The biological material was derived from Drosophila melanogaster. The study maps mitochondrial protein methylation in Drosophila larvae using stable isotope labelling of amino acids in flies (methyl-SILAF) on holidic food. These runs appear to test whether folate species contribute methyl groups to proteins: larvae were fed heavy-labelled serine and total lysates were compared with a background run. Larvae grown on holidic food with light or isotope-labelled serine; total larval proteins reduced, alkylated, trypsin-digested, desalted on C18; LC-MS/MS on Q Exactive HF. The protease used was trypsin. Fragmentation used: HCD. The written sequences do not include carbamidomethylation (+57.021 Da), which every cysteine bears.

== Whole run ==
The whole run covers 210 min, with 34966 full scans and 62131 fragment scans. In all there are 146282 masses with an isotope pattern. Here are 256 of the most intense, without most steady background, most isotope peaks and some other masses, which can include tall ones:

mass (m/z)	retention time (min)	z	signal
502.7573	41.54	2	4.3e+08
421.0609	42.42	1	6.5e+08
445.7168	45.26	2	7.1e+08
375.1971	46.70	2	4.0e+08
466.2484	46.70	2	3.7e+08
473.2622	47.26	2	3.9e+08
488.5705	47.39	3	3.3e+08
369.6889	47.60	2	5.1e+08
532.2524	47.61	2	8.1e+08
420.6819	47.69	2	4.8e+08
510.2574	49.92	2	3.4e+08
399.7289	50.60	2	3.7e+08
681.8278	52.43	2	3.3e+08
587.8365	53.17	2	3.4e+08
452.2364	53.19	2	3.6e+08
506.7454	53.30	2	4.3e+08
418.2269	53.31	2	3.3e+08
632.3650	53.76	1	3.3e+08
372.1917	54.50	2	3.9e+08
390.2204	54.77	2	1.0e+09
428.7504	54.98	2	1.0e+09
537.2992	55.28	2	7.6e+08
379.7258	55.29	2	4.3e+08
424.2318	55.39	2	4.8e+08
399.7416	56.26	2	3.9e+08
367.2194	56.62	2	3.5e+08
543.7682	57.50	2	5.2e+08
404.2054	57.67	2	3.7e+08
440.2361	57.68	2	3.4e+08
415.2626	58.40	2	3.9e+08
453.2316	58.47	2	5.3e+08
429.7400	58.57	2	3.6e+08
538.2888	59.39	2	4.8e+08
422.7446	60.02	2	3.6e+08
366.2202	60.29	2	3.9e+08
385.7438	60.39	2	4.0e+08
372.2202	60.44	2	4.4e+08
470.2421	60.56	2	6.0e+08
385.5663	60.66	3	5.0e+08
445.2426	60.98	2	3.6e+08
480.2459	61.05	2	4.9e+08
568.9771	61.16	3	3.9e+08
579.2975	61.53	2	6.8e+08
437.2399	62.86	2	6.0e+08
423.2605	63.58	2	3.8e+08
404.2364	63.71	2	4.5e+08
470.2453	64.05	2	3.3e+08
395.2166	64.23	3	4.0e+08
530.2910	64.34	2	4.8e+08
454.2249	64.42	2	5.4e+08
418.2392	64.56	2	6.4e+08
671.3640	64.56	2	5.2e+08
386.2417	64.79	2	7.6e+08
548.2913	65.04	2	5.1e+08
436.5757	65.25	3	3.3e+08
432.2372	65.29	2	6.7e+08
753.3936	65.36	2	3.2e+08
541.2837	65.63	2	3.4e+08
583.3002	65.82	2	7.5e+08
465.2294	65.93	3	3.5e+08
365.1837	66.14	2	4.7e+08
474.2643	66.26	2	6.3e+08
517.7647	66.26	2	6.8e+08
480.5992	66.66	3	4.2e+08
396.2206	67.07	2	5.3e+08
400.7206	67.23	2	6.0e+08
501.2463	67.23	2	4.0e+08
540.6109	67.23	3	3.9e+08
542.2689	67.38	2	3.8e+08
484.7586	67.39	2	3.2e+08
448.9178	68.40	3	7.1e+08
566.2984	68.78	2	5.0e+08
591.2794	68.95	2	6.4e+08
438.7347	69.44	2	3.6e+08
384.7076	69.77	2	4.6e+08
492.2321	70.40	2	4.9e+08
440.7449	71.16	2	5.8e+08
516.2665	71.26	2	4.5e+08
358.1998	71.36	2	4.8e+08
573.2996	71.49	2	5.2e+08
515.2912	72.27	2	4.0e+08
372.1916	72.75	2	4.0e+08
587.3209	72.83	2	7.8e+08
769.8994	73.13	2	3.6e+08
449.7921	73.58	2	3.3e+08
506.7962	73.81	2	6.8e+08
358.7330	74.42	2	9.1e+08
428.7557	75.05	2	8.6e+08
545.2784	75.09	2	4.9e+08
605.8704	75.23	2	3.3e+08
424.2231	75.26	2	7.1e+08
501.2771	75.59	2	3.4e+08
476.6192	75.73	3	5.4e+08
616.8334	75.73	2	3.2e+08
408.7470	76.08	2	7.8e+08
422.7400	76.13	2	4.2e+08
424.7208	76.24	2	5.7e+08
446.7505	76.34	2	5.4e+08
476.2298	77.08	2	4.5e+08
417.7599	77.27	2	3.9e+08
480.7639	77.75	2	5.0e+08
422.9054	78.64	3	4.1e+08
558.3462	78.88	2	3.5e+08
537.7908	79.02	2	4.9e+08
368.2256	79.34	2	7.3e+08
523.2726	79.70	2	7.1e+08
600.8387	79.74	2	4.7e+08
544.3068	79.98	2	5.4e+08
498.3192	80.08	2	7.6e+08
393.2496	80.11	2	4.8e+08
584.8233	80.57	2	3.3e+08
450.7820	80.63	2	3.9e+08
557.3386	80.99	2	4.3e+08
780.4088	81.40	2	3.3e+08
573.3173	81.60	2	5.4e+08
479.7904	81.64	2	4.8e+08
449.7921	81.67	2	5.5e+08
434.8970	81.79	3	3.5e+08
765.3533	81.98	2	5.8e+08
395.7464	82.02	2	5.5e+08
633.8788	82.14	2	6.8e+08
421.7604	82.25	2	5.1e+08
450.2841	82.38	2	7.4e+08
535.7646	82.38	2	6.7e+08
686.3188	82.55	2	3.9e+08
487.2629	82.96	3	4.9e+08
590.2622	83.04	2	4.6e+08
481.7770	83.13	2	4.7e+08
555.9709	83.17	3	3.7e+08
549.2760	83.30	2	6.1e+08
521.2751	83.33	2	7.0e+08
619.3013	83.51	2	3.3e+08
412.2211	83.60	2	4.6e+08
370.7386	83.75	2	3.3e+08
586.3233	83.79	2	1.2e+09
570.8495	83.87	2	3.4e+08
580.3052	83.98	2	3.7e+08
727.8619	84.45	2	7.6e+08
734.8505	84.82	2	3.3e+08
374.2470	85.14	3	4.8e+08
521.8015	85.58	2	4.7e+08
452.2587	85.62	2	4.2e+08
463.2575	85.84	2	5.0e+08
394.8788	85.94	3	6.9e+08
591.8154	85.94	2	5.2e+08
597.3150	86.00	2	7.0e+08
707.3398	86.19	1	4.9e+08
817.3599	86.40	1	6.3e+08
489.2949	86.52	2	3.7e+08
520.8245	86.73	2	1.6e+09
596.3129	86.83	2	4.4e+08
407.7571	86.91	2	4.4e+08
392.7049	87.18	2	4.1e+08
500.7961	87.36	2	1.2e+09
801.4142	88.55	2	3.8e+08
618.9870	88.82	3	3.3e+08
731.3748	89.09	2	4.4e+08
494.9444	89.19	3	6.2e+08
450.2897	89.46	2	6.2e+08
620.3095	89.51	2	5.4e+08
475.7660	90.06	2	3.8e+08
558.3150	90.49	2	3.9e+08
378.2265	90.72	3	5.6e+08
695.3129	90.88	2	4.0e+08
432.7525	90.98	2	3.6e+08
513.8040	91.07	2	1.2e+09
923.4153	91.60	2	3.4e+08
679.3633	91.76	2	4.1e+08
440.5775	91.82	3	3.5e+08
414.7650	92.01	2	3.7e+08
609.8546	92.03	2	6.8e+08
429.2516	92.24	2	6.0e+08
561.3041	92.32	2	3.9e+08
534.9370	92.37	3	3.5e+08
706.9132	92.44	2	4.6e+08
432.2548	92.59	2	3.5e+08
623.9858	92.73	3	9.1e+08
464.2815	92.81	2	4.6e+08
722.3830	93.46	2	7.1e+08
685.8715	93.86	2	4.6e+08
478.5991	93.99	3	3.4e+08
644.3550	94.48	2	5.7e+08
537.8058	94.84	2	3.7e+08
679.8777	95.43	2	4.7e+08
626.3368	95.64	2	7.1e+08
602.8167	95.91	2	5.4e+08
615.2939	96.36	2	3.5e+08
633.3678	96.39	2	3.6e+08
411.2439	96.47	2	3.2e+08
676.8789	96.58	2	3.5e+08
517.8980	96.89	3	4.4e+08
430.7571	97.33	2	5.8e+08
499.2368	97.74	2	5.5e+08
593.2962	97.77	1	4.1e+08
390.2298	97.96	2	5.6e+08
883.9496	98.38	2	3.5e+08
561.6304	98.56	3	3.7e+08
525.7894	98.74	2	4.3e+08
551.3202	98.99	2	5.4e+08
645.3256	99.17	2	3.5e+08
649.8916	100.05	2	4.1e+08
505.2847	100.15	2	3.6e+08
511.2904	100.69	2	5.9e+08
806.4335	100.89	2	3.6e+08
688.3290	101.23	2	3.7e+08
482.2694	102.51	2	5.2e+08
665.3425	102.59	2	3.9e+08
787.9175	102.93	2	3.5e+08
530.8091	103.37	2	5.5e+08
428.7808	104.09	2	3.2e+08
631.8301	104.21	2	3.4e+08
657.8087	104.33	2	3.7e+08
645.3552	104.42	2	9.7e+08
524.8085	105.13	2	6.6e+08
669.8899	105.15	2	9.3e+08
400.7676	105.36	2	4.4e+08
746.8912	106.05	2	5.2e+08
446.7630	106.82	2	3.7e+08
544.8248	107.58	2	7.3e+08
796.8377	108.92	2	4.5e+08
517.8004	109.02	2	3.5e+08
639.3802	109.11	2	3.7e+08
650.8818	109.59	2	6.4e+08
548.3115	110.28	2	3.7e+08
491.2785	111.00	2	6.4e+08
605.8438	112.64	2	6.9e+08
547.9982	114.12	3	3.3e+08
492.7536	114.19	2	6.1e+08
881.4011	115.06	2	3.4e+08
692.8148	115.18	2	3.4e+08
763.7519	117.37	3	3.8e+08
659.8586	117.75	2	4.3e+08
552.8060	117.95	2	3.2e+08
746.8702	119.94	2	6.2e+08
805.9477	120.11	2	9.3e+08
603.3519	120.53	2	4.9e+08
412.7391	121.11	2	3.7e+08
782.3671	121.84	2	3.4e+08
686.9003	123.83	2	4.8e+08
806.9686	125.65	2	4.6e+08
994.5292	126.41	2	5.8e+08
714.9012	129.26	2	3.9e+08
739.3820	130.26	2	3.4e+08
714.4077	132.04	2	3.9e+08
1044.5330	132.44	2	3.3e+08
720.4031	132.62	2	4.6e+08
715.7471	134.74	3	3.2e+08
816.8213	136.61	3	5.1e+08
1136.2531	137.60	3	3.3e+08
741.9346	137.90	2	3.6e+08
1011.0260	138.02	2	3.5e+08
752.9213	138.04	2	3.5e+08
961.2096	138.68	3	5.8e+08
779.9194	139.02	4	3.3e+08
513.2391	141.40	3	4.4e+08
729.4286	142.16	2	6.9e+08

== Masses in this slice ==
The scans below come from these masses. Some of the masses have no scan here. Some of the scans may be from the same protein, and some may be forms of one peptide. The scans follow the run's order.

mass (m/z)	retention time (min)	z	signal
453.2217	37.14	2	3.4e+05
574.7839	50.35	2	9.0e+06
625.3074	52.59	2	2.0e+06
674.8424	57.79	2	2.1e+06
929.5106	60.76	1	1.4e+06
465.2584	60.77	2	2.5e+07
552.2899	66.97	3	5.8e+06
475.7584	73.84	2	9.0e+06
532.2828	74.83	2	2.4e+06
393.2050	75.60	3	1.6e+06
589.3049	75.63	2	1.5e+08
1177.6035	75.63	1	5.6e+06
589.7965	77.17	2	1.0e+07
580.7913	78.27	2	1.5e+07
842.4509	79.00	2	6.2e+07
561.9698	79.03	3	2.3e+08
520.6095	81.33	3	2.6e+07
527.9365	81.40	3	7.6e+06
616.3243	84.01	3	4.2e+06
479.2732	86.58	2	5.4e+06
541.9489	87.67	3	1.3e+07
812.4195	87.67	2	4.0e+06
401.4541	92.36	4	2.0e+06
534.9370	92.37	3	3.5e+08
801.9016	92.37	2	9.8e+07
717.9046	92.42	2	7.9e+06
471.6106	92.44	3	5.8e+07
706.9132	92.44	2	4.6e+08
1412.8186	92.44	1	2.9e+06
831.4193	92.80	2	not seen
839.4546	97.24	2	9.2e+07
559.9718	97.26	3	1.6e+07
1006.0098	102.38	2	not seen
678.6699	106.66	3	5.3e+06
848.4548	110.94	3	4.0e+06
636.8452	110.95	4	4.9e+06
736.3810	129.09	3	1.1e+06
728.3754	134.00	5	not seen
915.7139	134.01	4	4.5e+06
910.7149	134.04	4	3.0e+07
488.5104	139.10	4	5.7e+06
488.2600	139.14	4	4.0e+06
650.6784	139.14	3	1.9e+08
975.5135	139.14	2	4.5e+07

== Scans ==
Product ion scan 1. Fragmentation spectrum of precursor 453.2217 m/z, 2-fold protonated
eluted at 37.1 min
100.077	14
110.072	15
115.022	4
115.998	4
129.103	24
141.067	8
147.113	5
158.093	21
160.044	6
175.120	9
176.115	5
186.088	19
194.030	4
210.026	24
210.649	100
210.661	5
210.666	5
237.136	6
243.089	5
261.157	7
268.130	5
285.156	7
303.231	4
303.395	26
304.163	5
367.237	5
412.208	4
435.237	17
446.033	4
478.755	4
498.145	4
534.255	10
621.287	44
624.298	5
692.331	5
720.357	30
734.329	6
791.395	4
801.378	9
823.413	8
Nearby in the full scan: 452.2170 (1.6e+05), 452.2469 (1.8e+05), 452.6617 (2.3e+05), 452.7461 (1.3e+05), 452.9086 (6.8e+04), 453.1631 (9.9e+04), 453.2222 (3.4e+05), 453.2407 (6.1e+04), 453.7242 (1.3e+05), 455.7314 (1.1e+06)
Annotated peaks:
mz,ion
175.12,y1
304.16,y2
534.26,y4
621.29,y5
720.36,y6
791.40,y7
186.09,b2
285.16,b3
268.13,b3-NH3
158.09,a2
What it could be:
* NAVSTEER [99%]

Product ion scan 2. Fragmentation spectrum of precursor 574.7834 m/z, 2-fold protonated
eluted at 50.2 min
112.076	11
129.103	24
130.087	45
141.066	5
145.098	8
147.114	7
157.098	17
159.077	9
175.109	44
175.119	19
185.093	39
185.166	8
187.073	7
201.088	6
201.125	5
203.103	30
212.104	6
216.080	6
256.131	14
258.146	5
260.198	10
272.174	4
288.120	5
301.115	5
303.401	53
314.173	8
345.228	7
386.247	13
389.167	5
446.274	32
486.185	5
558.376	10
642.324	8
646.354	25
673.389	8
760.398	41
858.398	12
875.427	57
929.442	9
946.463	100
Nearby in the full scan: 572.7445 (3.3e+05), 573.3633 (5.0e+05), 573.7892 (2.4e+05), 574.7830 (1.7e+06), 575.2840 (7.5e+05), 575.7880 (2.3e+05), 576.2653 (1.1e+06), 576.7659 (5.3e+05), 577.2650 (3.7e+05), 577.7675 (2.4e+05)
Annotated peaks:
mz,ion
175.12,y1
345.23,y3
446.27,y4
646.35,y6
760.40,y7
875.43,y8
946.46,y9
203.10,b2
389.17,b4
858.40,y8-NH3
929.44,y9-NH3
185.09,b2-H2O
256.13,b3-H2O
486.19,b5-NH3
175.11,a2
141.07,internal TG-H2O
159.08,internal TG
187.07,internal AD
201.09,internal AE
288.12,internal TAD
301.12,internal ADN
What it could be:
* TTADNAETGLR [99%]

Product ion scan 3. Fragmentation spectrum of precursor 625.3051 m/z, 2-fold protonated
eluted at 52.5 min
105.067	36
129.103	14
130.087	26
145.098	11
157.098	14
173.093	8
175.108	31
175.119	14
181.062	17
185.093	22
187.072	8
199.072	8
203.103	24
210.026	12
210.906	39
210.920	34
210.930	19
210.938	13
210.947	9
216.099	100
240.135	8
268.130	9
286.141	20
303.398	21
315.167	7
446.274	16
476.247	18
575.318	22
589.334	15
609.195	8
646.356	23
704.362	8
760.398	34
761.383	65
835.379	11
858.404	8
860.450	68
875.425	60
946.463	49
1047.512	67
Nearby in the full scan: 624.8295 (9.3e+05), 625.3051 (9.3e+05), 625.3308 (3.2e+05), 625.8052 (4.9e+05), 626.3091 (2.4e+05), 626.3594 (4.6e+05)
Compared with scan 2, this peptide measures about 101.04 Da heavier. The peaks in common include that scan's b2, y1, y4, y6, y7, y8 and y9.
Annotated peaks:
mz,ion
175.12,y1
446.27,y4
575.32,y5
646.36,y6
760.40,y7
875.43,y8
946.46,y9
1047.51,y10
203.10,b2
315.17,y6-NH3^2+
858.40,y8-NH3
185.09,b2-H2O
286.14,b3-H2O
175.11,a2
What it could be:
* TTTADNAETGLR [99%]

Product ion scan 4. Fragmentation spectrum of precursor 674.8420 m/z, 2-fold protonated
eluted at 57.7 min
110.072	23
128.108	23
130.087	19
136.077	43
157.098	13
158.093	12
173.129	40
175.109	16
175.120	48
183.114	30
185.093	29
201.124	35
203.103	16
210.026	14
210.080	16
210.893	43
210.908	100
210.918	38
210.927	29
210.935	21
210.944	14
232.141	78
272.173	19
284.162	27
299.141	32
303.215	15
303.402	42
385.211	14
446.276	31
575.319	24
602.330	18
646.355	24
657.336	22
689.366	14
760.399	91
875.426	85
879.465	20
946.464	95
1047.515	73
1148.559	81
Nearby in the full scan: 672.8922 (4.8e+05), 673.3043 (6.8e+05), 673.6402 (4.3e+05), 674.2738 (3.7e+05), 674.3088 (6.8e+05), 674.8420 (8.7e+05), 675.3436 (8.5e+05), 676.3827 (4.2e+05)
Relative to scan 3, the neutral mass is about 99.07 Da heavier. The peaks in common include that scan's y1, y4, y5, y6, y7, y8, y9 and y10.
Annotated peaks:
mz,ion
175.12,y1
446.28,y4
575.32,y5
646.36,y6
760.40,y7
875.43,y8
946.46,y9
1047.52,y10
1148.56,y11
201.12,b2
158.09,y1-NH3
183.11,b2-H2O
284.16,b3-H2O
385.21,b4-H2O
173.13,a2
175.11,internal TT-CO
185.09,internal TT-H2O
203.10,internal TT
What it could be:
* VTTTADNAETGLR [99%]

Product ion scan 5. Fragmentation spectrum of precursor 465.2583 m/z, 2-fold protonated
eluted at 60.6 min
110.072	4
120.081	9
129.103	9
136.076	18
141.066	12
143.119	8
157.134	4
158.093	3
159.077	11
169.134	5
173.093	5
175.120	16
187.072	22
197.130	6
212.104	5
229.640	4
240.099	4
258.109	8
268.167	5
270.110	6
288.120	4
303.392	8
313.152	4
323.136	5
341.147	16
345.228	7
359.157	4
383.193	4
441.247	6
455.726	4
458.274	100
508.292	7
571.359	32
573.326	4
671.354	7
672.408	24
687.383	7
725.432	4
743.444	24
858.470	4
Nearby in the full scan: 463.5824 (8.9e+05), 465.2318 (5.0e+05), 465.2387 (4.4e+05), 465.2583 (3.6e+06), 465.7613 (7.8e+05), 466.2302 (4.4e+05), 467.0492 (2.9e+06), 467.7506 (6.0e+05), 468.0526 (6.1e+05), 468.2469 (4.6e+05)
Annotated peaks:
mz,ion
175.12,y1
458.27,y4
229.64,y4^2+
571.36,y5
672.41,y6
743.44,y7
858.47,y8
187.07,b2
258.11,b3
359.16,b4
158.09,y1-NH3
441.25,y4-NH3
725.43,y7-H2O
240.10,b3-H2O
341.15,b4-H2O
159.08,a2
169.13,internal PV-CO
173.09,internal AT
197.13,internal PV
270.11,internal DAT-H2O
288.12,internal DAT
What it could be:
* ADATLPVSR [99%]

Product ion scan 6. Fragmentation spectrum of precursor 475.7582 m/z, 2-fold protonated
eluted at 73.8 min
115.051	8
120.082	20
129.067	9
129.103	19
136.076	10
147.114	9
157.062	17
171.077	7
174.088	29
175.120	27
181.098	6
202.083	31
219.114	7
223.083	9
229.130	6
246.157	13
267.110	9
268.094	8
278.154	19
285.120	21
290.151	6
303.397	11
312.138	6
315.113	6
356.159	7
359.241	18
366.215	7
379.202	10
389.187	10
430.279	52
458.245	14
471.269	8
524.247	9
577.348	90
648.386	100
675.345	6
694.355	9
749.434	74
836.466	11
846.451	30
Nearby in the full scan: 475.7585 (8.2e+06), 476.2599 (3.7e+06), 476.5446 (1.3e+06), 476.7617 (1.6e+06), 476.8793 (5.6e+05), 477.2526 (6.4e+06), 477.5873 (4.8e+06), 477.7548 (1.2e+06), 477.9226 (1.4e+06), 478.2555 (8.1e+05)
Annotated peaks:
mz,ion
175.12,y1
246.16,y2
359.24,y3
430.28,y4
577.35,y5
648.39,y6
749.43,y7
836.47,y8
202.08,b2
229.13,y2-NH3
366.22,y7-H2O^2+
285.12,b3-H2O
356.16,b4-H2O
174.09,a2
219.11,internal AF
290.15,internal AFA
120.08,imm. F
What it could be:
* NSTAFAIAR [99%]

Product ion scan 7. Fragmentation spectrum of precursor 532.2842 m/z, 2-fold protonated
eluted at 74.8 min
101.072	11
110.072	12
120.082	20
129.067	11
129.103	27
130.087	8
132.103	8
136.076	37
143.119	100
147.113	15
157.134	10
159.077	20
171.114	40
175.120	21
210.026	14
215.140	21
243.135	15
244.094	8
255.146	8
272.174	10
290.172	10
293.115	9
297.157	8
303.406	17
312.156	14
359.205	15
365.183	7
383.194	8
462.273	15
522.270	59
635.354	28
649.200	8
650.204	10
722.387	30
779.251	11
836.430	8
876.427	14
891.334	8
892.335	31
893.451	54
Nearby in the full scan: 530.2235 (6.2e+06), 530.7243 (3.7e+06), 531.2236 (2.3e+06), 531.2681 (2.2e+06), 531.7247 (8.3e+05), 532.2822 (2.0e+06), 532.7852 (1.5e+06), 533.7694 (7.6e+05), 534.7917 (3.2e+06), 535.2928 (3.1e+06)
Annotated peaks:
mz,ion
175.12,y1
272.17,y2
359.21,y3
522.27,y4
635.35,y5
722.39,y6
836.43,y7
893.45,y8
171.11,b2
255.15,y2-NH3
876.43,y8-NH3
143.12,a2
136.08,imm. Y
What it could be:
* GLGNSIYSPR [99%]

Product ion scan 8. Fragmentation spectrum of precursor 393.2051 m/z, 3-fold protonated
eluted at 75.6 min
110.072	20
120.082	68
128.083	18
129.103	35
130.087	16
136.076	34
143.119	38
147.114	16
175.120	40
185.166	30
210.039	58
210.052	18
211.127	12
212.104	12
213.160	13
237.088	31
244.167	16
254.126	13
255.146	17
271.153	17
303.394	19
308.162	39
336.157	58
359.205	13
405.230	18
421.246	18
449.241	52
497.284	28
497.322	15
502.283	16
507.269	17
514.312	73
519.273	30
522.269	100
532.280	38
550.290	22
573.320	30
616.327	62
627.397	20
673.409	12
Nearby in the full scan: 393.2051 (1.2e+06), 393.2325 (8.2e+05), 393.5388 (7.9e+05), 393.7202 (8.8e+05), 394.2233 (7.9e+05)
Against scan 7, the neutral mass is about 114.04 Da heavier. Shared peaks include that scan's y1, y3 and y4.
Annotated peaks:
mz,ion
175.12,y1
359.21,y3
522.27,y4
532.28,y10^2+
255.15,y2-NH3
136.08,imm. Y
What it could be:
* NGLGNSIYSPR [90%]

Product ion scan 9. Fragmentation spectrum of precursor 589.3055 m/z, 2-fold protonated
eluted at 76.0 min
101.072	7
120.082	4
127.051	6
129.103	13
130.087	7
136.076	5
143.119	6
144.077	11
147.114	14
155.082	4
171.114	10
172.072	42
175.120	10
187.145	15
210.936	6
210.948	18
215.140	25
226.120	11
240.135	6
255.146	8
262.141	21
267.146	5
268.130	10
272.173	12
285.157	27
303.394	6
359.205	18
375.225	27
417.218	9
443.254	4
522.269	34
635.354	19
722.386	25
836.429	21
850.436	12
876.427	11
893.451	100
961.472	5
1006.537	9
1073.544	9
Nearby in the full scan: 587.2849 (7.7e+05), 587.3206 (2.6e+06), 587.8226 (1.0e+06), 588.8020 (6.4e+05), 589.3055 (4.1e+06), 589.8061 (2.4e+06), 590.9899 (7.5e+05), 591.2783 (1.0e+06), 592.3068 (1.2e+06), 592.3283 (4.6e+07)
Same neutral mass as scan 8, in a different charge state and at about the same time. Shared peaks include scan 8's y1, y3 and y4.
Annotated peaks:
mz,ion
175.12,y1
272.17,y2
359.21,y3
522.27,y4
635.35,y5
722.39,y6
836.43,y7
893.45,y8
1006.54,y9
172.07,b2
285.16,b3
255.15,y2-NH3
876.43,y8-NH3
267.15,b3-H2O
268.13,b3-NH3
144.08,a2
143.12,internal GL-CO
171.11,internal GL
136.08,imm. Y
What it could be:
* NGLGNSIYSPR [99%]

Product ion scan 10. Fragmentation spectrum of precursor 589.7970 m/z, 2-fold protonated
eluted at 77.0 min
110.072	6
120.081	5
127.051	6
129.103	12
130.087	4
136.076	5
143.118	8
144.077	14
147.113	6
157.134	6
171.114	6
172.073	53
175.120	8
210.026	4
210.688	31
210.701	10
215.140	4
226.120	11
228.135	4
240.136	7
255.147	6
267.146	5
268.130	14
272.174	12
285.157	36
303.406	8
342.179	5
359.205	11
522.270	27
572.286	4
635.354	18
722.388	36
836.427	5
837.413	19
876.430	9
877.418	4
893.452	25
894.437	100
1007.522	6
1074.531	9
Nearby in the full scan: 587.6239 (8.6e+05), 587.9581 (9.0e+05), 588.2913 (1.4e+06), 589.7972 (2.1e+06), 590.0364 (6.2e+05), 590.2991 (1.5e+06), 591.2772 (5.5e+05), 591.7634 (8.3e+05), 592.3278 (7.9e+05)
Against scan 9, the neutral mass is about 0.98 Da heavier. Recurring here: scan 9's b2, b3, y1, y2, y3, y4, y5 and y6. Moved by the same mass: that scan's y7 to 837.41, y8 to 894.44, y9 to 1007.52.
Annotated peaks:
mz,ion
175.12,y1
272.17,y2
359.21,y3
522.27,y4
635.35,y5
722.39,y6
837.41,y7
894.44,y8
1007.52,y9
172.07,b2
285.16,b3
342.18,b4
255.15,y2-NH3
876.43,y8-H2O
267.15,b3-H2O
268.13,b3-NH3
144.08,a2
143.12,internal GL-CO
171.11,internal GL
228.14,internal GLG
136.08,imm. Y
What it could be:
* NGLGN[Deamidated]SIYSPR [99%]

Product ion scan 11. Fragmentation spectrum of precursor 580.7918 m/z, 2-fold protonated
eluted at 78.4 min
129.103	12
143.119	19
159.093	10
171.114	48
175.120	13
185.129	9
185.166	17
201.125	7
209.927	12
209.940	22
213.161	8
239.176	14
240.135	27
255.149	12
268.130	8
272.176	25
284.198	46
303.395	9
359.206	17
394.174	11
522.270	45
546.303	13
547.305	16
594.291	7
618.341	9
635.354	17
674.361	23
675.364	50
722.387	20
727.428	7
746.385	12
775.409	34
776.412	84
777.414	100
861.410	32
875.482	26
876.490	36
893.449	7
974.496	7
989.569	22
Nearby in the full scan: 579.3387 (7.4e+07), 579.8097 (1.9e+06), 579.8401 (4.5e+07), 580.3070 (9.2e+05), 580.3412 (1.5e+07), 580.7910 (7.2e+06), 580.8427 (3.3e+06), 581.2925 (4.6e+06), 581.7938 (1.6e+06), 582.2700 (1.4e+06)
Compared with scan 8, this peptide measures about 17.02 Da lighter. Shared peaks include scan 8's y1, y3 and y4.
Annotated peaks:
mz,ion
175.12,y1
272.18,y2
359.21,y3
522.27,y4
635.35,y5
722.39,y6
893.45,y8
268.13,b3
255.15,y2-NH3
240.14,a3
What it could be:
* N[Ammonia-loss]GLGNSIYSPR [70%]

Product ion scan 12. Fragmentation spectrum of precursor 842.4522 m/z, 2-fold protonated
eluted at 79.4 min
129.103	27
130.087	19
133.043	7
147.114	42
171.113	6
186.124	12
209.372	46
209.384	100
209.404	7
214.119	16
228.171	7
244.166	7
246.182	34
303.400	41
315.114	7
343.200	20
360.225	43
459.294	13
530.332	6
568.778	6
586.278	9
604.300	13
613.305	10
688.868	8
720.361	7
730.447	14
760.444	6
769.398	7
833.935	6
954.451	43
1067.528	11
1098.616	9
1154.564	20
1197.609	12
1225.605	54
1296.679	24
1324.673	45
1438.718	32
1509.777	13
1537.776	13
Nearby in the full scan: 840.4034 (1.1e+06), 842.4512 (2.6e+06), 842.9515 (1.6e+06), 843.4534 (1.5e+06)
Annotated peaks:
mz,ion
147.11,y1
246.18,y2
360.23,y3
459.29,y4
530.33,y5
730.45,y7
1098.62,y11
586.28,b5
954.45,b9
1067.53,b10
1154.56,b11
1225.61,b12
613.31,b12^2+
1324.67,b13
1438.72,b14
1537.78,b15
769.40,b15^2+
129.10,y1-H2O
130.09,y1-NH3
228.17,y2-H2O
343.20,y3-NH3
315.11,b3-H2O
568.78,b11-H2O^2+
604.30,b12-H2O^2+
1197.61,a12
1296.68,a13
833.94,parent-NH3^2+
171.11,internal AV
186.12,internal VN-CO
214.12,internal VN
133.04,imm. C(cam)
What it could be:
* ATCPRPVGDLSAVNVK [99%]

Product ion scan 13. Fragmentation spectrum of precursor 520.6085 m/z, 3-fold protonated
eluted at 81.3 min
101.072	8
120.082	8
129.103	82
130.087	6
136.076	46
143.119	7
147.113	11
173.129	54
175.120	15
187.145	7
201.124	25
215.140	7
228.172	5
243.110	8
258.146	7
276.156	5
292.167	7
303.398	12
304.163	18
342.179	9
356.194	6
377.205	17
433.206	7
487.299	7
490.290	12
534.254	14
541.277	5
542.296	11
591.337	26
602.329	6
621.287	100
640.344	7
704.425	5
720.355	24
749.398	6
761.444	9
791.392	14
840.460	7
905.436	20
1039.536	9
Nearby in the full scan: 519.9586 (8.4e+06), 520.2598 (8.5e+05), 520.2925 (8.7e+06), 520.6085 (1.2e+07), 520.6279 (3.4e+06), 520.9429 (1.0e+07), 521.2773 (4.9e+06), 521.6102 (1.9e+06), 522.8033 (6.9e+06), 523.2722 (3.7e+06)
Compared with scan 1, the neutral mass is about 654.37 Da heavier. Recurring here: scan 1's y1, y2, y4, y5, y6 and y7. Shifted by that mass: that scan's b2 to 840.46 (b8 here).
Annotated peaks:
mz,ion
175.12,y1
304.16,y2
433.21,y3
534.25,y4
621.29,y5
720.36,y6
791.39,y7
905.44,y8
201.12,b2
542.30,b5
840.46,b8
173.13,a2
243.11,internal NQ
258.15,internal AVS
342.18,internal VNQ
356.19,internal NQL
101.07,imm. Q
What it could be:
* TVVNQLNAVSTEER [99%]
Apparently also in the isolation window: YKVKDYGLTLTEK [z=3] - y1 147.11, y2 276.16, b2 292.17, y3 377.21, y4 490.29, y5 591.34, y6 704.43, y7 761.44, y9 1039.54

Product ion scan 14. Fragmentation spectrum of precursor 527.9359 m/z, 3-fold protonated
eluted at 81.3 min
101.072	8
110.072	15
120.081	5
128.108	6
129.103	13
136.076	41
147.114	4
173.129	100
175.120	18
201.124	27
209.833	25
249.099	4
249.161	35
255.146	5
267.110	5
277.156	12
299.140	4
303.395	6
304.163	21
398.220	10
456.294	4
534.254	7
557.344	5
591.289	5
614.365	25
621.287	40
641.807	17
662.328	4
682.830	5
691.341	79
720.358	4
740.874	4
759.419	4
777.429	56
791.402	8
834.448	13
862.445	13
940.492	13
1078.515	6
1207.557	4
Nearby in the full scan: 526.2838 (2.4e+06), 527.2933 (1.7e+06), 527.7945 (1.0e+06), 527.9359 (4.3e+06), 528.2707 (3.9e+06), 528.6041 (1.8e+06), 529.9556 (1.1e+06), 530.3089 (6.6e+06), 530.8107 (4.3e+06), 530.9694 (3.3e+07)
Annotated peaks: nothing assigned
What it could be: none found

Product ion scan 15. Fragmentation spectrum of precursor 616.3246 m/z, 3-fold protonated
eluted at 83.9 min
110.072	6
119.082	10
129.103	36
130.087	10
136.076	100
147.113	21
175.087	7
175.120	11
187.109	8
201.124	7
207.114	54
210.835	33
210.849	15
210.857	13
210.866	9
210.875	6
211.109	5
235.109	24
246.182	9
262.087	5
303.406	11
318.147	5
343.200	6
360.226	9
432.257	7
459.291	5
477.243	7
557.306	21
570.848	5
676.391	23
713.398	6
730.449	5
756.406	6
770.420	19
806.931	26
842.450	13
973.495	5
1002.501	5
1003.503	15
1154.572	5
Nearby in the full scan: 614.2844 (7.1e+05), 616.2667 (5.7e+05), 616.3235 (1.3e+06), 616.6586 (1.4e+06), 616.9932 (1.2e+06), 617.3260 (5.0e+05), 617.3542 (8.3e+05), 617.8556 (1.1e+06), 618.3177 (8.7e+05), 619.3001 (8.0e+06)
Against scan 12, the neutral mass is about 163.06 Da heavier. Recurring here: that scan's y1, y2, y3, y4 and y7.
Annotated peaks:
mz,ion
147.11,y1
246.18,y2
360.23,y3
459.29,y4
730.45,y7
676.39,y13^2+
756.41,y14^2+
806.93,y15^2+
842.45,y16^2+
235.11,b2
129.10,y1-H2O
130.09,y1-NH3
343.20,y3-NH3
318.15,b3-H2O
207.11,a2
201.12,internal LS
262.09,internal TC
136.08,imm. Y
What it could be:
* YATCPRPVGDLSAVNVK [99%]

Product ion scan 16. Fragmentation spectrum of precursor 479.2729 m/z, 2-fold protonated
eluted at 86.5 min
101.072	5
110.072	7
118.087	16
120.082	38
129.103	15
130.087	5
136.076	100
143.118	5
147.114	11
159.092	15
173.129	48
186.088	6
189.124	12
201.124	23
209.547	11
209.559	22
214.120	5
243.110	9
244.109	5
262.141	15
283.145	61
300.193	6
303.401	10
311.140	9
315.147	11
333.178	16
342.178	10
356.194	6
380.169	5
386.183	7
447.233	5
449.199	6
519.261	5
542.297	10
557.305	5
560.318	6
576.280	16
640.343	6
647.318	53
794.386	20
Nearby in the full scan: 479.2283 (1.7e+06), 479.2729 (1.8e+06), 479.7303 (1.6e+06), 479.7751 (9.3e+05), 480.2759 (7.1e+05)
Compared with scan 13, the neutral mass is about 602.27 Da lighter. Shared peaks include that scan's b2 and b5. Shifted by that mass: scan 13's y6 to 118.09 (y1 here), y7 to 189.12 (y2 here).
Annotated peaks:
mz,ion
118.09,y1
189.12,y2
201.12,b2
300.19,b3
542.30,b5
173.13,a2
101.07,imm. Q
What it could be:
* TVVNQLNAV [80%]

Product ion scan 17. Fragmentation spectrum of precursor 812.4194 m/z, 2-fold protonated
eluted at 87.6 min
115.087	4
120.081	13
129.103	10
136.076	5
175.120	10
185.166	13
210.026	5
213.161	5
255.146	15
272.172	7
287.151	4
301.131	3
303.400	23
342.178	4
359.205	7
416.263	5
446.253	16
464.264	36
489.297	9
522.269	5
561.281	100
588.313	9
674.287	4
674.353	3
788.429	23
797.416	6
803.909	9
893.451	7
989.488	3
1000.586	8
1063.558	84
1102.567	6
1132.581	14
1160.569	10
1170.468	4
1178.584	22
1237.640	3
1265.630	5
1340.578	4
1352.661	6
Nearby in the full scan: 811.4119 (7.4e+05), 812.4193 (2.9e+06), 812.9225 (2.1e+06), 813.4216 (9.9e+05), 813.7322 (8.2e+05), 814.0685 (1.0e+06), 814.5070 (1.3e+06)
Compared with scan 10, this peptide measures about 445.24 Da heavier. The peaks in common include that scan's y1, y2, y3 and y4.
Annotated peaks:
mz,ion
175.12,y1
272.17,y2
359.21,y3
522.27,y4
893.45,y8
1063.56,y10
1178.58,y11
446.25,b4
561.28,b5
989.49,b10
1102.57,b11
1265.63,b12
1352.66,b13
255.15,y2-NH3
342.18,y3-NH3
1160.57,y11-H2O
115.09,a2
1237.64,a12
803.91,parent-NH3^2+
120.08,imm. F
136.08,imm. Y
What it could be:
* AAFRN[Deamidated]GLGNSIYSPR [99%]

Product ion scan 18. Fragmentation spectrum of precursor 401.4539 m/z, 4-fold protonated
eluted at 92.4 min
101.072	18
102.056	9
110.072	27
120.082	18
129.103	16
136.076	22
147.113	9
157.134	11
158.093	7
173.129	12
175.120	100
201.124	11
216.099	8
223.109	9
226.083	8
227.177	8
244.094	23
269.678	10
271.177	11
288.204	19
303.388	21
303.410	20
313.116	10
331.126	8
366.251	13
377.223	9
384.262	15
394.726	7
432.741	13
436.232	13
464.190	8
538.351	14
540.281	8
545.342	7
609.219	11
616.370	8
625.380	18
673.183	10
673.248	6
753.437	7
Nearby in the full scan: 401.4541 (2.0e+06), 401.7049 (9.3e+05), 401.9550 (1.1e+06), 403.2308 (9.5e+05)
Annotated peaks:
mz,ion
175.12,y1
288.20,y2
538.35,y4
269.68,y4^2+
625.38,y5
753.44,y7
377.22,y7^2+
244.09,b2
331.13,b3
609.22,b5
158.09,y1-NH3
271.18,y2-NH3
384.26,y3-NH3
432.74,y8-NH3^2+
226.08,b2-H2O
313.12,b3-H2O
216.10,a2
227.18,internal LL
101.07,imm. Q
102.06,imm. E
110.07,imm. H
136.08,imm. Y
What it could be:
* NESYDIQGASHLLR [99%]

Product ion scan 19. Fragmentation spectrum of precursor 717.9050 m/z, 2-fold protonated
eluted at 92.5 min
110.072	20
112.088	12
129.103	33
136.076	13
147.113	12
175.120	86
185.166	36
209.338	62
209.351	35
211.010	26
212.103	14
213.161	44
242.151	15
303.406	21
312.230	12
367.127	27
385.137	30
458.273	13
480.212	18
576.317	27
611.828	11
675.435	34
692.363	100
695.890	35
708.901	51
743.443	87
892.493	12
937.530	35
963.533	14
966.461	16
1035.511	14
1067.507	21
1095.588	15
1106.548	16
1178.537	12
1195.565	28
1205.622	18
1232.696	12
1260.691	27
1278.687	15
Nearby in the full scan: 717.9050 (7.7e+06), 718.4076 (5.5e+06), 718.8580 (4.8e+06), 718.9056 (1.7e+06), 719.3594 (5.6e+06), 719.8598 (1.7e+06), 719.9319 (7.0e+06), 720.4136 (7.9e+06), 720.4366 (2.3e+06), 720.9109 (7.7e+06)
Annotated peaks:
mz,ion
175.12,y1
458.27,y4
743.44,y7
611.83,y12^2+
213.16,b2
312.23,b3
692.36,b7
1260.69,b13
1035.51,y10-NH3
1106.55,y11-NH3
1205.62,y12-NH3
185.17,a2
1232.70,a13
708.90,parent-H2O^2+
112.09,imm. R-NH3
What it could be:
* LVVATADATLPVSR with a sodium ion in place of a proton (+21.982 Da) (unlocalised) [30%]

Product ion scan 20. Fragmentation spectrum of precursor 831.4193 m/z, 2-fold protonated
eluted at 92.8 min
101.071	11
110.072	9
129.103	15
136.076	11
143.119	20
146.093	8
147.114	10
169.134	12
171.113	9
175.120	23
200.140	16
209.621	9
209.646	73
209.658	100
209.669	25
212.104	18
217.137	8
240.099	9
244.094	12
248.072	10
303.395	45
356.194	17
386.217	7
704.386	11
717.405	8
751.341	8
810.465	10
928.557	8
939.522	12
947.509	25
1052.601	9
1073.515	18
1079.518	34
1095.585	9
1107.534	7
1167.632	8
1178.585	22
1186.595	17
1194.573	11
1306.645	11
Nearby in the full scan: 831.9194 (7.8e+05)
Annotated peaks:
mz,ion
175.12,y1
751.34,y6
1079.52,y10
1178.59,y11
1306.65,y12
356.19,b3
1095.59,b11-H2O
200.14,a2
101.07,imm. Q
What it could be:
* NIQQVGGTLTTW[Oxidation]GDR [35%]

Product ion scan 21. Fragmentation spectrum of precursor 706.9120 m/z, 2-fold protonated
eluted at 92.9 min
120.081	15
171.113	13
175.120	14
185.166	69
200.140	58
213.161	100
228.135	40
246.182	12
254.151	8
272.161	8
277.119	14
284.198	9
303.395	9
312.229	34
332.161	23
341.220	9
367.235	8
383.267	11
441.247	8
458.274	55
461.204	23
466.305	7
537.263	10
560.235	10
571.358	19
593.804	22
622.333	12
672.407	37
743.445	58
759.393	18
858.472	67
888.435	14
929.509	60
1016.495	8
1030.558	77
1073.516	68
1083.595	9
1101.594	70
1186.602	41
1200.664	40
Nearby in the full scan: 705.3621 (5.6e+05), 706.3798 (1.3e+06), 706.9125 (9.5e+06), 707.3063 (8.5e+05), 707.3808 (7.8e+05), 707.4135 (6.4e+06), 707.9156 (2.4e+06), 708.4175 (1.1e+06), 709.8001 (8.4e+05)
Compared with scan 5, the neutral mass is about 483.31 Da heavier. Recurring here: scan 5's y1, y4, y5, y6, y7 and y8.
Annotated peaks:
mz,ion
175.12,y1
458.27,y4
571.36,y5
672.41,y6
743.45,y7
858.47,y8
929.51,y9
1030.56,y10
1101.59,y11
1200.66,y12
213.16,b2
312.23,b3
383.27,b4
441.25,y4-NH3
466.31,b5-H2O
185.17,a2
171.11,internal VA
254.15,internal VAT-H2O
272.16,internal VAT
What it could be:
* LVVATADATLPVSR [99%]

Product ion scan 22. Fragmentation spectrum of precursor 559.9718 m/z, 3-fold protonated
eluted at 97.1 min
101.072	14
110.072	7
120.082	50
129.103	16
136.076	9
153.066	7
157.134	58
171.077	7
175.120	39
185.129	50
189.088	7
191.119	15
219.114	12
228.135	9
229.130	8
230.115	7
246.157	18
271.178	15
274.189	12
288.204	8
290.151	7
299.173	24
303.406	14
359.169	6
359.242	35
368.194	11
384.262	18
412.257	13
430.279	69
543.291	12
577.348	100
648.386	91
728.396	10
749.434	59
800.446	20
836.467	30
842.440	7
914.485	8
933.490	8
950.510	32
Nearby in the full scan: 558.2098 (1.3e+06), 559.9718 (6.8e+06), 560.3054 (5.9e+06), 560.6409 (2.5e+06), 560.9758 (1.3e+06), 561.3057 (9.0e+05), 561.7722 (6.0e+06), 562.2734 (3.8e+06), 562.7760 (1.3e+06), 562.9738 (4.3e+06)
Compared with scan 6, the neutral mass is about 727.39 Da heavier. The peaks in common include that scan's y1, y2, y3, y4, y5, y6, y7 and y8.
Annotated peaks:
mz,ion
175.12,y1
246.16,y2
359.24,y3
430.28,y4
577.35,y5
648.39,y6
749.43,y7
836.47,y8
950.51,y9
185.13,b2
299.17,b4
412.26,b5
728.40,b8
842.44,b9
229.13,y2-NH3
933.49,y9-NH3
157.13,a2
271.18,a4
384.26,a5
171.08,internal ST-H2O
189.09,internal ST
191.12,internal AF-CO
219.11,internal AF
228.14,internal GGL
230.12,internal TQ
290.15,internal AFA
101.07,imm. Q
120.08,imm. F
What it could be:
* LAGGLSTQNSTAFAIAR [99%]

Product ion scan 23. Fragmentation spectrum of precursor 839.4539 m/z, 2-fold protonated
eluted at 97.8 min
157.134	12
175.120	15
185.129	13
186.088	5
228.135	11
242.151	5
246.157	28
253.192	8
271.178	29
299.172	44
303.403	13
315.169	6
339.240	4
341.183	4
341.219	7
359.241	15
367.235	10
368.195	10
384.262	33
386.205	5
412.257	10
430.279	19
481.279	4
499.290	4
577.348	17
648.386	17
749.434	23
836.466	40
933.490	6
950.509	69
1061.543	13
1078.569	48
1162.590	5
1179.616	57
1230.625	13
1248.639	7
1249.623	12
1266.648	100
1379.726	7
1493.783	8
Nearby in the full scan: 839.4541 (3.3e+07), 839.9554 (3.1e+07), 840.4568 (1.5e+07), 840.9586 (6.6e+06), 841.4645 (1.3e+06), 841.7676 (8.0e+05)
The same neutral mass as scan 22, in a different charge state. The peaks in common include scan 22's y2, y3, y4, y5, y6, y7, y8 and y9.
Annotated peaks:
mz,ion
175.12,y1
246.16,y2
359.24,y3
430.28,y4
577.35,y5
648.39,y6
749.43,y7
836.47,y8
950.51,y9
1078.57,y10
1179.62,y11
1266.65,y12
1379.73,y13
1493.78,y15
185.13,b2
242.15,b3
299.17,b4
412.26,b5
499.29,b6
1248.64,b13
933.49,y9-NH3
1061.54,y10-NH3
1162.59,y11-NH3
1249.62,y12-NH3
481.28,b6-H2O
1230.63,b13-H2O
157.13,a2
271.18,a4
384.26,a5
186.09,internal AGG
228.14,internal GGL
315.17,internal GGLS
What it could be:
* LAGGLSTQNSTAFAIAR [99%]

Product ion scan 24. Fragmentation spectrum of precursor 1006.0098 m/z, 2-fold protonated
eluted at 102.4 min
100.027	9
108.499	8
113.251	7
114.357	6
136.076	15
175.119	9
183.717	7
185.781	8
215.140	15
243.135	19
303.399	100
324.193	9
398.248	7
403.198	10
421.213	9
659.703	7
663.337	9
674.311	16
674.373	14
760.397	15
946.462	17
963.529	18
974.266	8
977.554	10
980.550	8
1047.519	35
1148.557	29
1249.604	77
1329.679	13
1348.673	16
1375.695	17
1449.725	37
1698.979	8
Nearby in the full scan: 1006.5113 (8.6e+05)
Relative to scan 4, this peptide measures about 662.34 Da heavier. The peaks in common include scan 4's y1, y7, y9, y10 and y11.
Annotated peaks:
mz,ion
175.12,y1
760.40,y7
946.46,y9
1047.52,y10
1148.56,y11
1249.60,y12
1348.67,y13
1449.73,y14
243.14,b2
663.34,b6
324.19,b3-H2O
215.14,a2
421.21,internal VGYT
136.08,imm. Y
What it could be:
* ELVGYTVTTTADNAETGLR [99%]

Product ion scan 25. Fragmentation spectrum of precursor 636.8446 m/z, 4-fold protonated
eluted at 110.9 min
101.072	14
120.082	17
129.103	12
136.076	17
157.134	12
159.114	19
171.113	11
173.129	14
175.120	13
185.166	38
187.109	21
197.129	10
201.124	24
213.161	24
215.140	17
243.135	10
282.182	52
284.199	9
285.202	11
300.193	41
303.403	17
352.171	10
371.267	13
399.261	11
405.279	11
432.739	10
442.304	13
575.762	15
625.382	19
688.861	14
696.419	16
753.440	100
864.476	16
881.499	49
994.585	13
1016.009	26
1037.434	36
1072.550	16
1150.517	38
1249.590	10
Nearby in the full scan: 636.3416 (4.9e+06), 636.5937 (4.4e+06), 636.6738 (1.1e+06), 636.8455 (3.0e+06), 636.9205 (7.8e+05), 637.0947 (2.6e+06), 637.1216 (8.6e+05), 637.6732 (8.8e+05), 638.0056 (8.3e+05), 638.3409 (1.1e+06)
Annotated peaks:
mz,ion
175.12,y1
625.38,y5
696.42,y6
753.44,y7
881.50,y8
994.59,y9
1016.01,y19^2+
1072.55,y20^2+
187.11,b2
300.19,b3
399.26,b4
864.48,y8-NH3
432.74,y8-NH3^2+
282.18,b3-H2O
159.11,a2
371.27,a4
171.11,internal LG
173.13,internal SL-CO
185.17,internal LV-CO
201.12,internal SL
213.16,internal LV
101.07,imm. Q
136.08,imm. Y
What it could be:
* VSLVLGAGSRNESYDIQGASHLLR via the M+2 peak [90%]

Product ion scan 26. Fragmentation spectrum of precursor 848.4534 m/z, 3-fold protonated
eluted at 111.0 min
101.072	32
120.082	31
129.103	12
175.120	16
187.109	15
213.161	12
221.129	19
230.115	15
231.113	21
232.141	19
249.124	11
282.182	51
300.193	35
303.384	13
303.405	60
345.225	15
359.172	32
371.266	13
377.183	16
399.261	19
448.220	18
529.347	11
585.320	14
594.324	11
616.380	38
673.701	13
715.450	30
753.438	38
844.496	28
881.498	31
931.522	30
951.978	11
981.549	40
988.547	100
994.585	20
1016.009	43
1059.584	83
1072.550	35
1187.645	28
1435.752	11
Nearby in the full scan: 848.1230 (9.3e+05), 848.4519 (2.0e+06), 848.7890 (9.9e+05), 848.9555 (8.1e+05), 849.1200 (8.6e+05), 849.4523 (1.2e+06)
Annotated peaks:
mz,ion
175.12,y1
753.44,y7
881.50,y8
994.59,y9
951.98,y17^2+
1016.01,y19^2+
1072.55,y20^2+
187.11,b2
300.19,b3
399.26,b4
282.18,b3-H2O
371.27,a4
101.07,imm. Q
What it could be:
* VSLVLGAGSRNESYDIQGASHLLR via the M+1 peak [90%]

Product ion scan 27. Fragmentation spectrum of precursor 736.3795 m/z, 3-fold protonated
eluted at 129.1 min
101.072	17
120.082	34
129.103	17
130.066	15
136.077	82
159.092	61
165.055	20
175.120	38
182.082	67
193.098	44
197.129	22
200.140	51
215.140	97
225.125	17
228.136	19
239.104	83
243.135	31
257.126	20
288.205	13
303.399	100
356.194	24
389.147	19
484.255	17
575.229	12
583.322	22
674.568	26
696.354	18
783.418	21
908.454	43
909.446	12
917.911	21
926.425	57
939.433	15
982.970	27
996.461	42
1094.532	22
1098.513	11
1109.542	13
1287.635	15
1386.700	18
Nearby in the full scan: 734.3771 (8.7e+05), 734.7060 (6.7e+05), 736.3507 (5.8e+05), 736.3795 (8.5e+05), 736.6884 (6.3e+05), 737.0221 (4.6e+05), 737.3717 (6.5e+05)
Annotated peaks:
mz,ion
182.08,y1
239.10,y2
908.45,y8
1094.53,y9
228.14,b2
356.19,b3
484.26,b4
583.32,b5
696.35,y12-H2O^2+
200.14,a2
101.07,imm. Q
136.08,imm. Y
159.09,imm. W
What it could be:
* NIQQVGGTLTTWGDRELVGY [90%]

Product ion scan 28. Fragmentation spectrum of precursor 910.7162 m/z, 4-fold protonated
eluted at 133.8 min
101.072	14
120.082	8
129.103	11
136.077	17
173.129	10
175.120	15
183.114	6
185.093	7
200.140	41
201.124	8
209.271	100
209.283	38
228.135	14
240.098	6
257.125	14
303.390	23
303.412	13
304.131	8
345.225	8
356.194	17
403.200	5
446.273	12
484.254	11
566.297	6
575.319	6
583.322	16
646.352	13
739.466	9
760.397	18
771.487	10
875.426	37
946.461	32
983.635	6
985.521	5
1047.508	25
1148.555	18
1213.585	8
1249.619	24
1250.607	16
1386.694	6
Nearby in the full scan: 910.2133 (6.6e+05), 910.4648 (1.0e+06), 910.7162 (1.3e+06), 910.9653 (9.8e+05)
Annotated peaks:
mz,ion
175.12,y1
345.23,y3
446.27,y4
575.32,y5
646.35,y6
760.40,y7
875.43,y8
946.46,y9
1047.51,y10
1148.56,y11
1249.62,y12
228.14,b2
356.19,b3
484.25,b4
583.32,b5
566.30,b5-NH3
200.14,a2
173.13,internal TV-CO
183.11,internal TV-H2O
201.12,internal TV
257.13,internal QQ
101.07,imm. Q
136.08,imm. Y
What it could be:
* NIQQVGGTLTTWGDRELVGYTVTTTADNAETGLR via the M+2 peak [90%]

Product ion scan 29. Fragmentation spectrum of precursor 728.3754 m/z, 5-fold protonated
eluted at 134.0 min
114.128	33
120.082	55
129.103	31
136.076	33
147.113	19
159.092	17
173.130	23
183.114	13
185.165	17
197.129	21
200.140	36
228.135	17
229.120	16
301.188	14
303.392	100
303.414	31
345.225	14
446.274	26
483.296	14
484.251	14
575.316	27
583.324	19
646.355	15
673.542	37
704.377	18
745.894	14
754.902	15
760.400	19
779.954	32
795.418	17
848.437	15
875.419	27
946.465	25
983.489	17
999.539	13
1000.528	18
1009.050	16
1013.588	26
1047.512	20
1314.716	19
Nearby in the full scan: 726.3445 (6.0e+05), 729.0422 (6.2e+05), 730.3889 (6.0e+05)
Relative to scan 27, the neutral mass is about 1430.72 Da heavier. Recurring here: scan 27's b2, b4 and b5.
Annotated peaks:
mz,ion
345.23,y3
446.27,y4
575.32,y5
646.36,y6
760.40,y7
875.42,y8
946.47,y9
1047.51,y10
228.14,b2
484.25,b4
583.32,b5
200.14,a2
136.08,imm. Y
159.09,imm. W
What it could be:
* NIQQVGGTLTTWGDRELVGYTVTTTADNAETGLR [90%]

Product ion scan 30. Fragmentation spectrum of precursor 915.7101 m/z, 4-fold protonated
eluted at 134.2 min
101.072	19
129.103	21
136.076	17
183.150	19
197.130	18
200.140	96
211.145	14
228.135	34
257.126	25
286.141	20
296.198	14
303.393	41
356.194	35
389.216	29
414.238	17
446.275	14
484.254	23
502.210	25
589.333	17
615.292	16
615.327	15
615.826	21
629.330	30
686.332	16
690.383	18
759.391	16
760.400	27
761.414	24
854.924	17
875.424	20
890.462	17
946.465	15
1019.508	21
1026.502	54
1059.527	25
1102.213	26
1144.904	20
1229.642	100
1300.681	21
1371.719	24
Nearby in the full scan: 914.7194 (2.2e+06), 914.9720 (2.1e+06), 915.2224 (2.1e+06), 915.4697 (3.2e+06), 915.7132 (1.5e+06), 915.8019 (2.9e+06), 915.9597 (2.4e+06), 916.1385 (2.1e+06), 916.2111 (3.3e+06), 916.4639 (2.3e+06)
Annotated peaks:
mz,ion
446.28,y4
760.40,y7
875.42,y8
946.47,y9
1026.50,y29^3+
1059.53,y30^3+
1102.21,y31^3+
1144.90,y32^3+
228.14,b2
356.19,b3
484.25,b4
629.33,y6-NH3
200.14,a2
257.13,internal QQ
101.07,imm. Q
136.08,imm. Y
What it could be:
* NIQQVGGTLTTWGDRELVGYTVTTTADNAETGLR with a sodium ion in place of a proton (+21.982 Da) (unlocalised) [40%]

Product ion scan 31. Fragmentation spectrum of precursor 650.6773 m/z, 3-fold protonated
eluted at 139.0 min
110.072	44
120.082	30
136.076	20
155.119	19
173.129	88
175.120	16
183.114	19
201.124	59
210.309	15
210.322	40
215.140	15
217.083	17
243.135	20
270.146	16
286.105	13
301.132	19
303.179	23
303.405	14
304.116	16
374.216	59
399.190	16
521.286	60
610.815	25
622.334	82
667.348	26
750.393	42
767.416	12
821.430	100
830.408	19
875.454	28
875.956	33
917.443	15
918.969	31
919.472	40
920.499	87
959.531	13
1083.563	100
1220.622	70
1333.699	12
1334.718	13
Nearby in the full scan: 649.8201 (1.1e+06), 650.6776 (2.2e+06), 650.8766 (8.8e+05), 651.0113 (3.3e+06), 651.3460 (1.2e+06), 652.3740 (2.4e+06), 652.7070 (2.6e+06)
Annotated peaks:
mz,ion
175.12,y1
303.18,y3
374.22,y4
521.29,y5
622.33,y6
750.39,y7
821.43,y8
920.50,y9
1083.56,y10
1220.62,y11
610.82,y11^2+
1333.70,y12
767.42,y14^2+
875.45,y16^2+
918.97,y17^2+
201.12,b2
183.11,b2-H2O
270.15,b3-H2O
399.19,b4-H2O
173.13,a2
217.08,internal SE
286.11,internal SSE-H2O
301.13,internal HY
304.12,internal SSE
110.07,imm. H
120.08,imm. F
136.08,imm. Y
875.96,y16^2+ iso1
919.47,y17^2+ iso1
What it could be:
* LSSESLLHYVAQTFAAGR [99%]

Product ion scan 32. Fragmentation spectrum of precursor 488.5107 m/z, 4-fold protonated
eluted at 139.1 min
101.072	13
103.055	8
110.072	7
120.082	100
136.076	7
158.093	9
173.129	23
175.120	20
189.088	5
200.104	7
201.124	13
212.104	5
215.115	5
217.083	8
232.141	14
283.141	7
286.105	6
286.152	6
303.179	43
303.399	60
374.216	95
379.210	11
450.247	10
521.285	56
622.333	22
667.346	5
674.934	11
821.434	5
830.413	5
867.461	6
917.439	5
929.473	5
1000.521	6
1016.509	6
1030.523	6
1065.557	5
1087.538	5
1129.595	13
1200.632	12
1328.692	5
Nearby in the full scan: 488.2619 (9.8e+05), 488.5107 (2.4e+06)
Annotated peaks:
mz,ion
175.12,y1
232.14,y2
303.18,y3
374.22,y4
521.29,y5
622.33,y6
821.43,y8
201.12,b2
867.46,b8
1030.52,b9
1129.60,b10
1200.63,b11
1328.69,b12
158.09,y1-NH3
215.12,y2-NH3
286.15,y3-NH3
1065.56,y10-H2O
173.13,a2
189.09,internal SE-CO
200.10,internal AQ
217.08,internal SE
101.07,imm. Q
110.07,imm. H
120.08,imm. F
136.08,imm. Y
What it could be:
* LSSESLLHYVAQTFAAGR via the M+1 peak [99%]

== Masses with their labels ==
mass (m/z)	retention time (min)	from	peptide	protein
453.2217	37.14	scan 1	NAVSTEER	UQCR-C2
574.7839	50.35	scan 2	TTADNAETGLR	UQCR-C2
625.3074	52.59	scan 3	TTTADNAETGLR	UQCR-C2
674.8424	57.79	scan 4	VTTTADNAETGLR	UQCR-C2
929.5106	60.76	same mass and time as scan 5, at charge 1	ADATLPVSR	UQCR-C2
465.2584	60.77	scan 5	ADATLPVSR	UQCR-C2
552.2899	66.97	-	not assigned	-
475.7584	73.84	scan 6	NSTAFAIAR	UQCR-C2
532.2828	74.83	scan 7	GLGNSIYSPR	UQCR-C2
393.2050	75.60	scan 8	NGLGNSIYSPR	UQCR-C2
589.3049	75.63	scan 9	NGLGNSIYSPR	UQCR-C2
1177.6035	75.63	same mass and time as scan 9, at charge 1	NGLGNSIYSPR	UQCR-C2
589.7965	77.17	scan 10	NGLGN[Deamidated]SIYSPR	UQCR-C2
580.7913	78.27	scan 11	N[Ammonia-loss]GLGNSIYSPR (uncertain)	UQCR-C2, if the peptide is right
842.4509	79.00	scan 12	ATCPRPVGDLSAVNVK	UQCR-C2
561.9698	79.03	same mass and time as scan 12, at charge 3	ATCPRPVGDLSAVNVK	UQCR-C2
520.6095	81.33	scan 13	TVVNQLNAVSTEER	UQCR-C2
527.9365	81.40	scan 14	not assigned	-
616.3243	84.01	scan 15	YATCPRPVGDLSAVNVK	UQCR-C2
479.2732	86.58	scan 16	TVVNQLNAV (uncertain)	UQCR-C2, if the peptide is right
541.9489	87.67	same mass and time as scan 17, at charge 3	AAFRN[Deamidated]GLGNSIYSPR	UQCR-C2
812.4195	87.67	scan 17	AAFRN[Deamidated]GLGNSIYSPR	UQCR-C2
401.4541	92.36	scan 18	NESYDIQGASHLLR	UQCR-C2
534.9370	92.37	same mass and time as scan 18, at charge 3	NESYDIQGASHLLR	UQCR-C2
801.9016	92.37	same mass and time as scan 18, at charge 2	NESYDIQGASHLLR	UQCR-C2
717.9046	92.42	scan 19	LVVATADATLPVSR and a sodium ion in place of a proton (+21.982 Da), position not fixed by the fragments (only a guess)	UQCR-C2, if the peptide is right
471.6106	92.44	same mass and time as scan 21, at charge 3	LVVATADATLPVSR	UQCR-C2
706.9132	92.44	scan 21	LVVATADATLPVSR	UQCR-C2
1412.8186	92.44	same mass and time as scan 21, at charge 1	LVVATADATLPVSR	UQCR-C2
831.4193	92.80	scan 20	NIQQVGGTLTTW[Oxidation]GDR (only a guess)	UQCR-C2, if the peptide is right
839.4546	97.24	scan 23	LAGGLSTQNSTAFAIAR	UQCR-C2
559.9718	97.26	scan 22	LAGGLSTQNSTAFAIAR	UQCR-C2
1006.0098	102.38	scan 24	ELVGYTVTTTADNAETGLR	UQCR-C2
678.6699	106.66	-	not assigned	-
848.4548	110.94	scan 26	VSLVLGAGSRNESYDIQGASHLLR via the M+1 peak	UQCR-C2
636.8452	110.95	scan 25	VSLVLGAGSRNESYDIQGASHLLR via the M+2 peak	UQCR-C2
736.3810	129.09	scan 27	NIQQVGGTLTTWGDRELVGY	UQCR-C2
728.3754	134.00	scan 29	NIQQVGGTLTTWGDRELVGYTVTTTADNAETGLR	UQCR-C2
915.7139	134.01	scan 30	NIQQVGGTLTTWGDRELVGYTVTTTADNAETGLR and a sodium ion in place of a proton (+21.982 Da), position not fixed by the fragments (only a guess)	UQCR-C2, if the peptide is right
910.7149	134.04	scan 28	NIQQVGGTLTTWGDRELVGYTVTTTADNAETGLR via the M+2 peak	UQCR-C2
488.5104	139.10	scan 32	LSSESLLHYVAQTFAAGR via the M+1 peak	UQCR-C2
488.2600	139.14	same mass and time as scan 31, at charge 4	LSSESLLHYVAQTFAAGR	UQCR-C2
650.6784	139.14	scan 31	LSSESLLHYVAQTFAAGR	UQCR-C2
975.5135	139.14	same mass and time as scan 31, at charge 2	LSSESLLHYVAQTFAAGR	UQCR-C2

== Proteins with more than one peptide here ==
- Scans 1, 2, 3, 4, 5, 6, 7, 8, 9, 10, 12, 13, 15, 17, 18, 21, 22, 23, 24, 25, 26, 27, 28, 29, 31 and 32: 20 peptides of AT02348p (UQCR-C2, Q9VV75). These scans cover residues 19-35, 41-129, 150-163, 171-185 and 191-208 of its 440 residues. Scans 11, 16, 19, 20 and 30 may belong here too.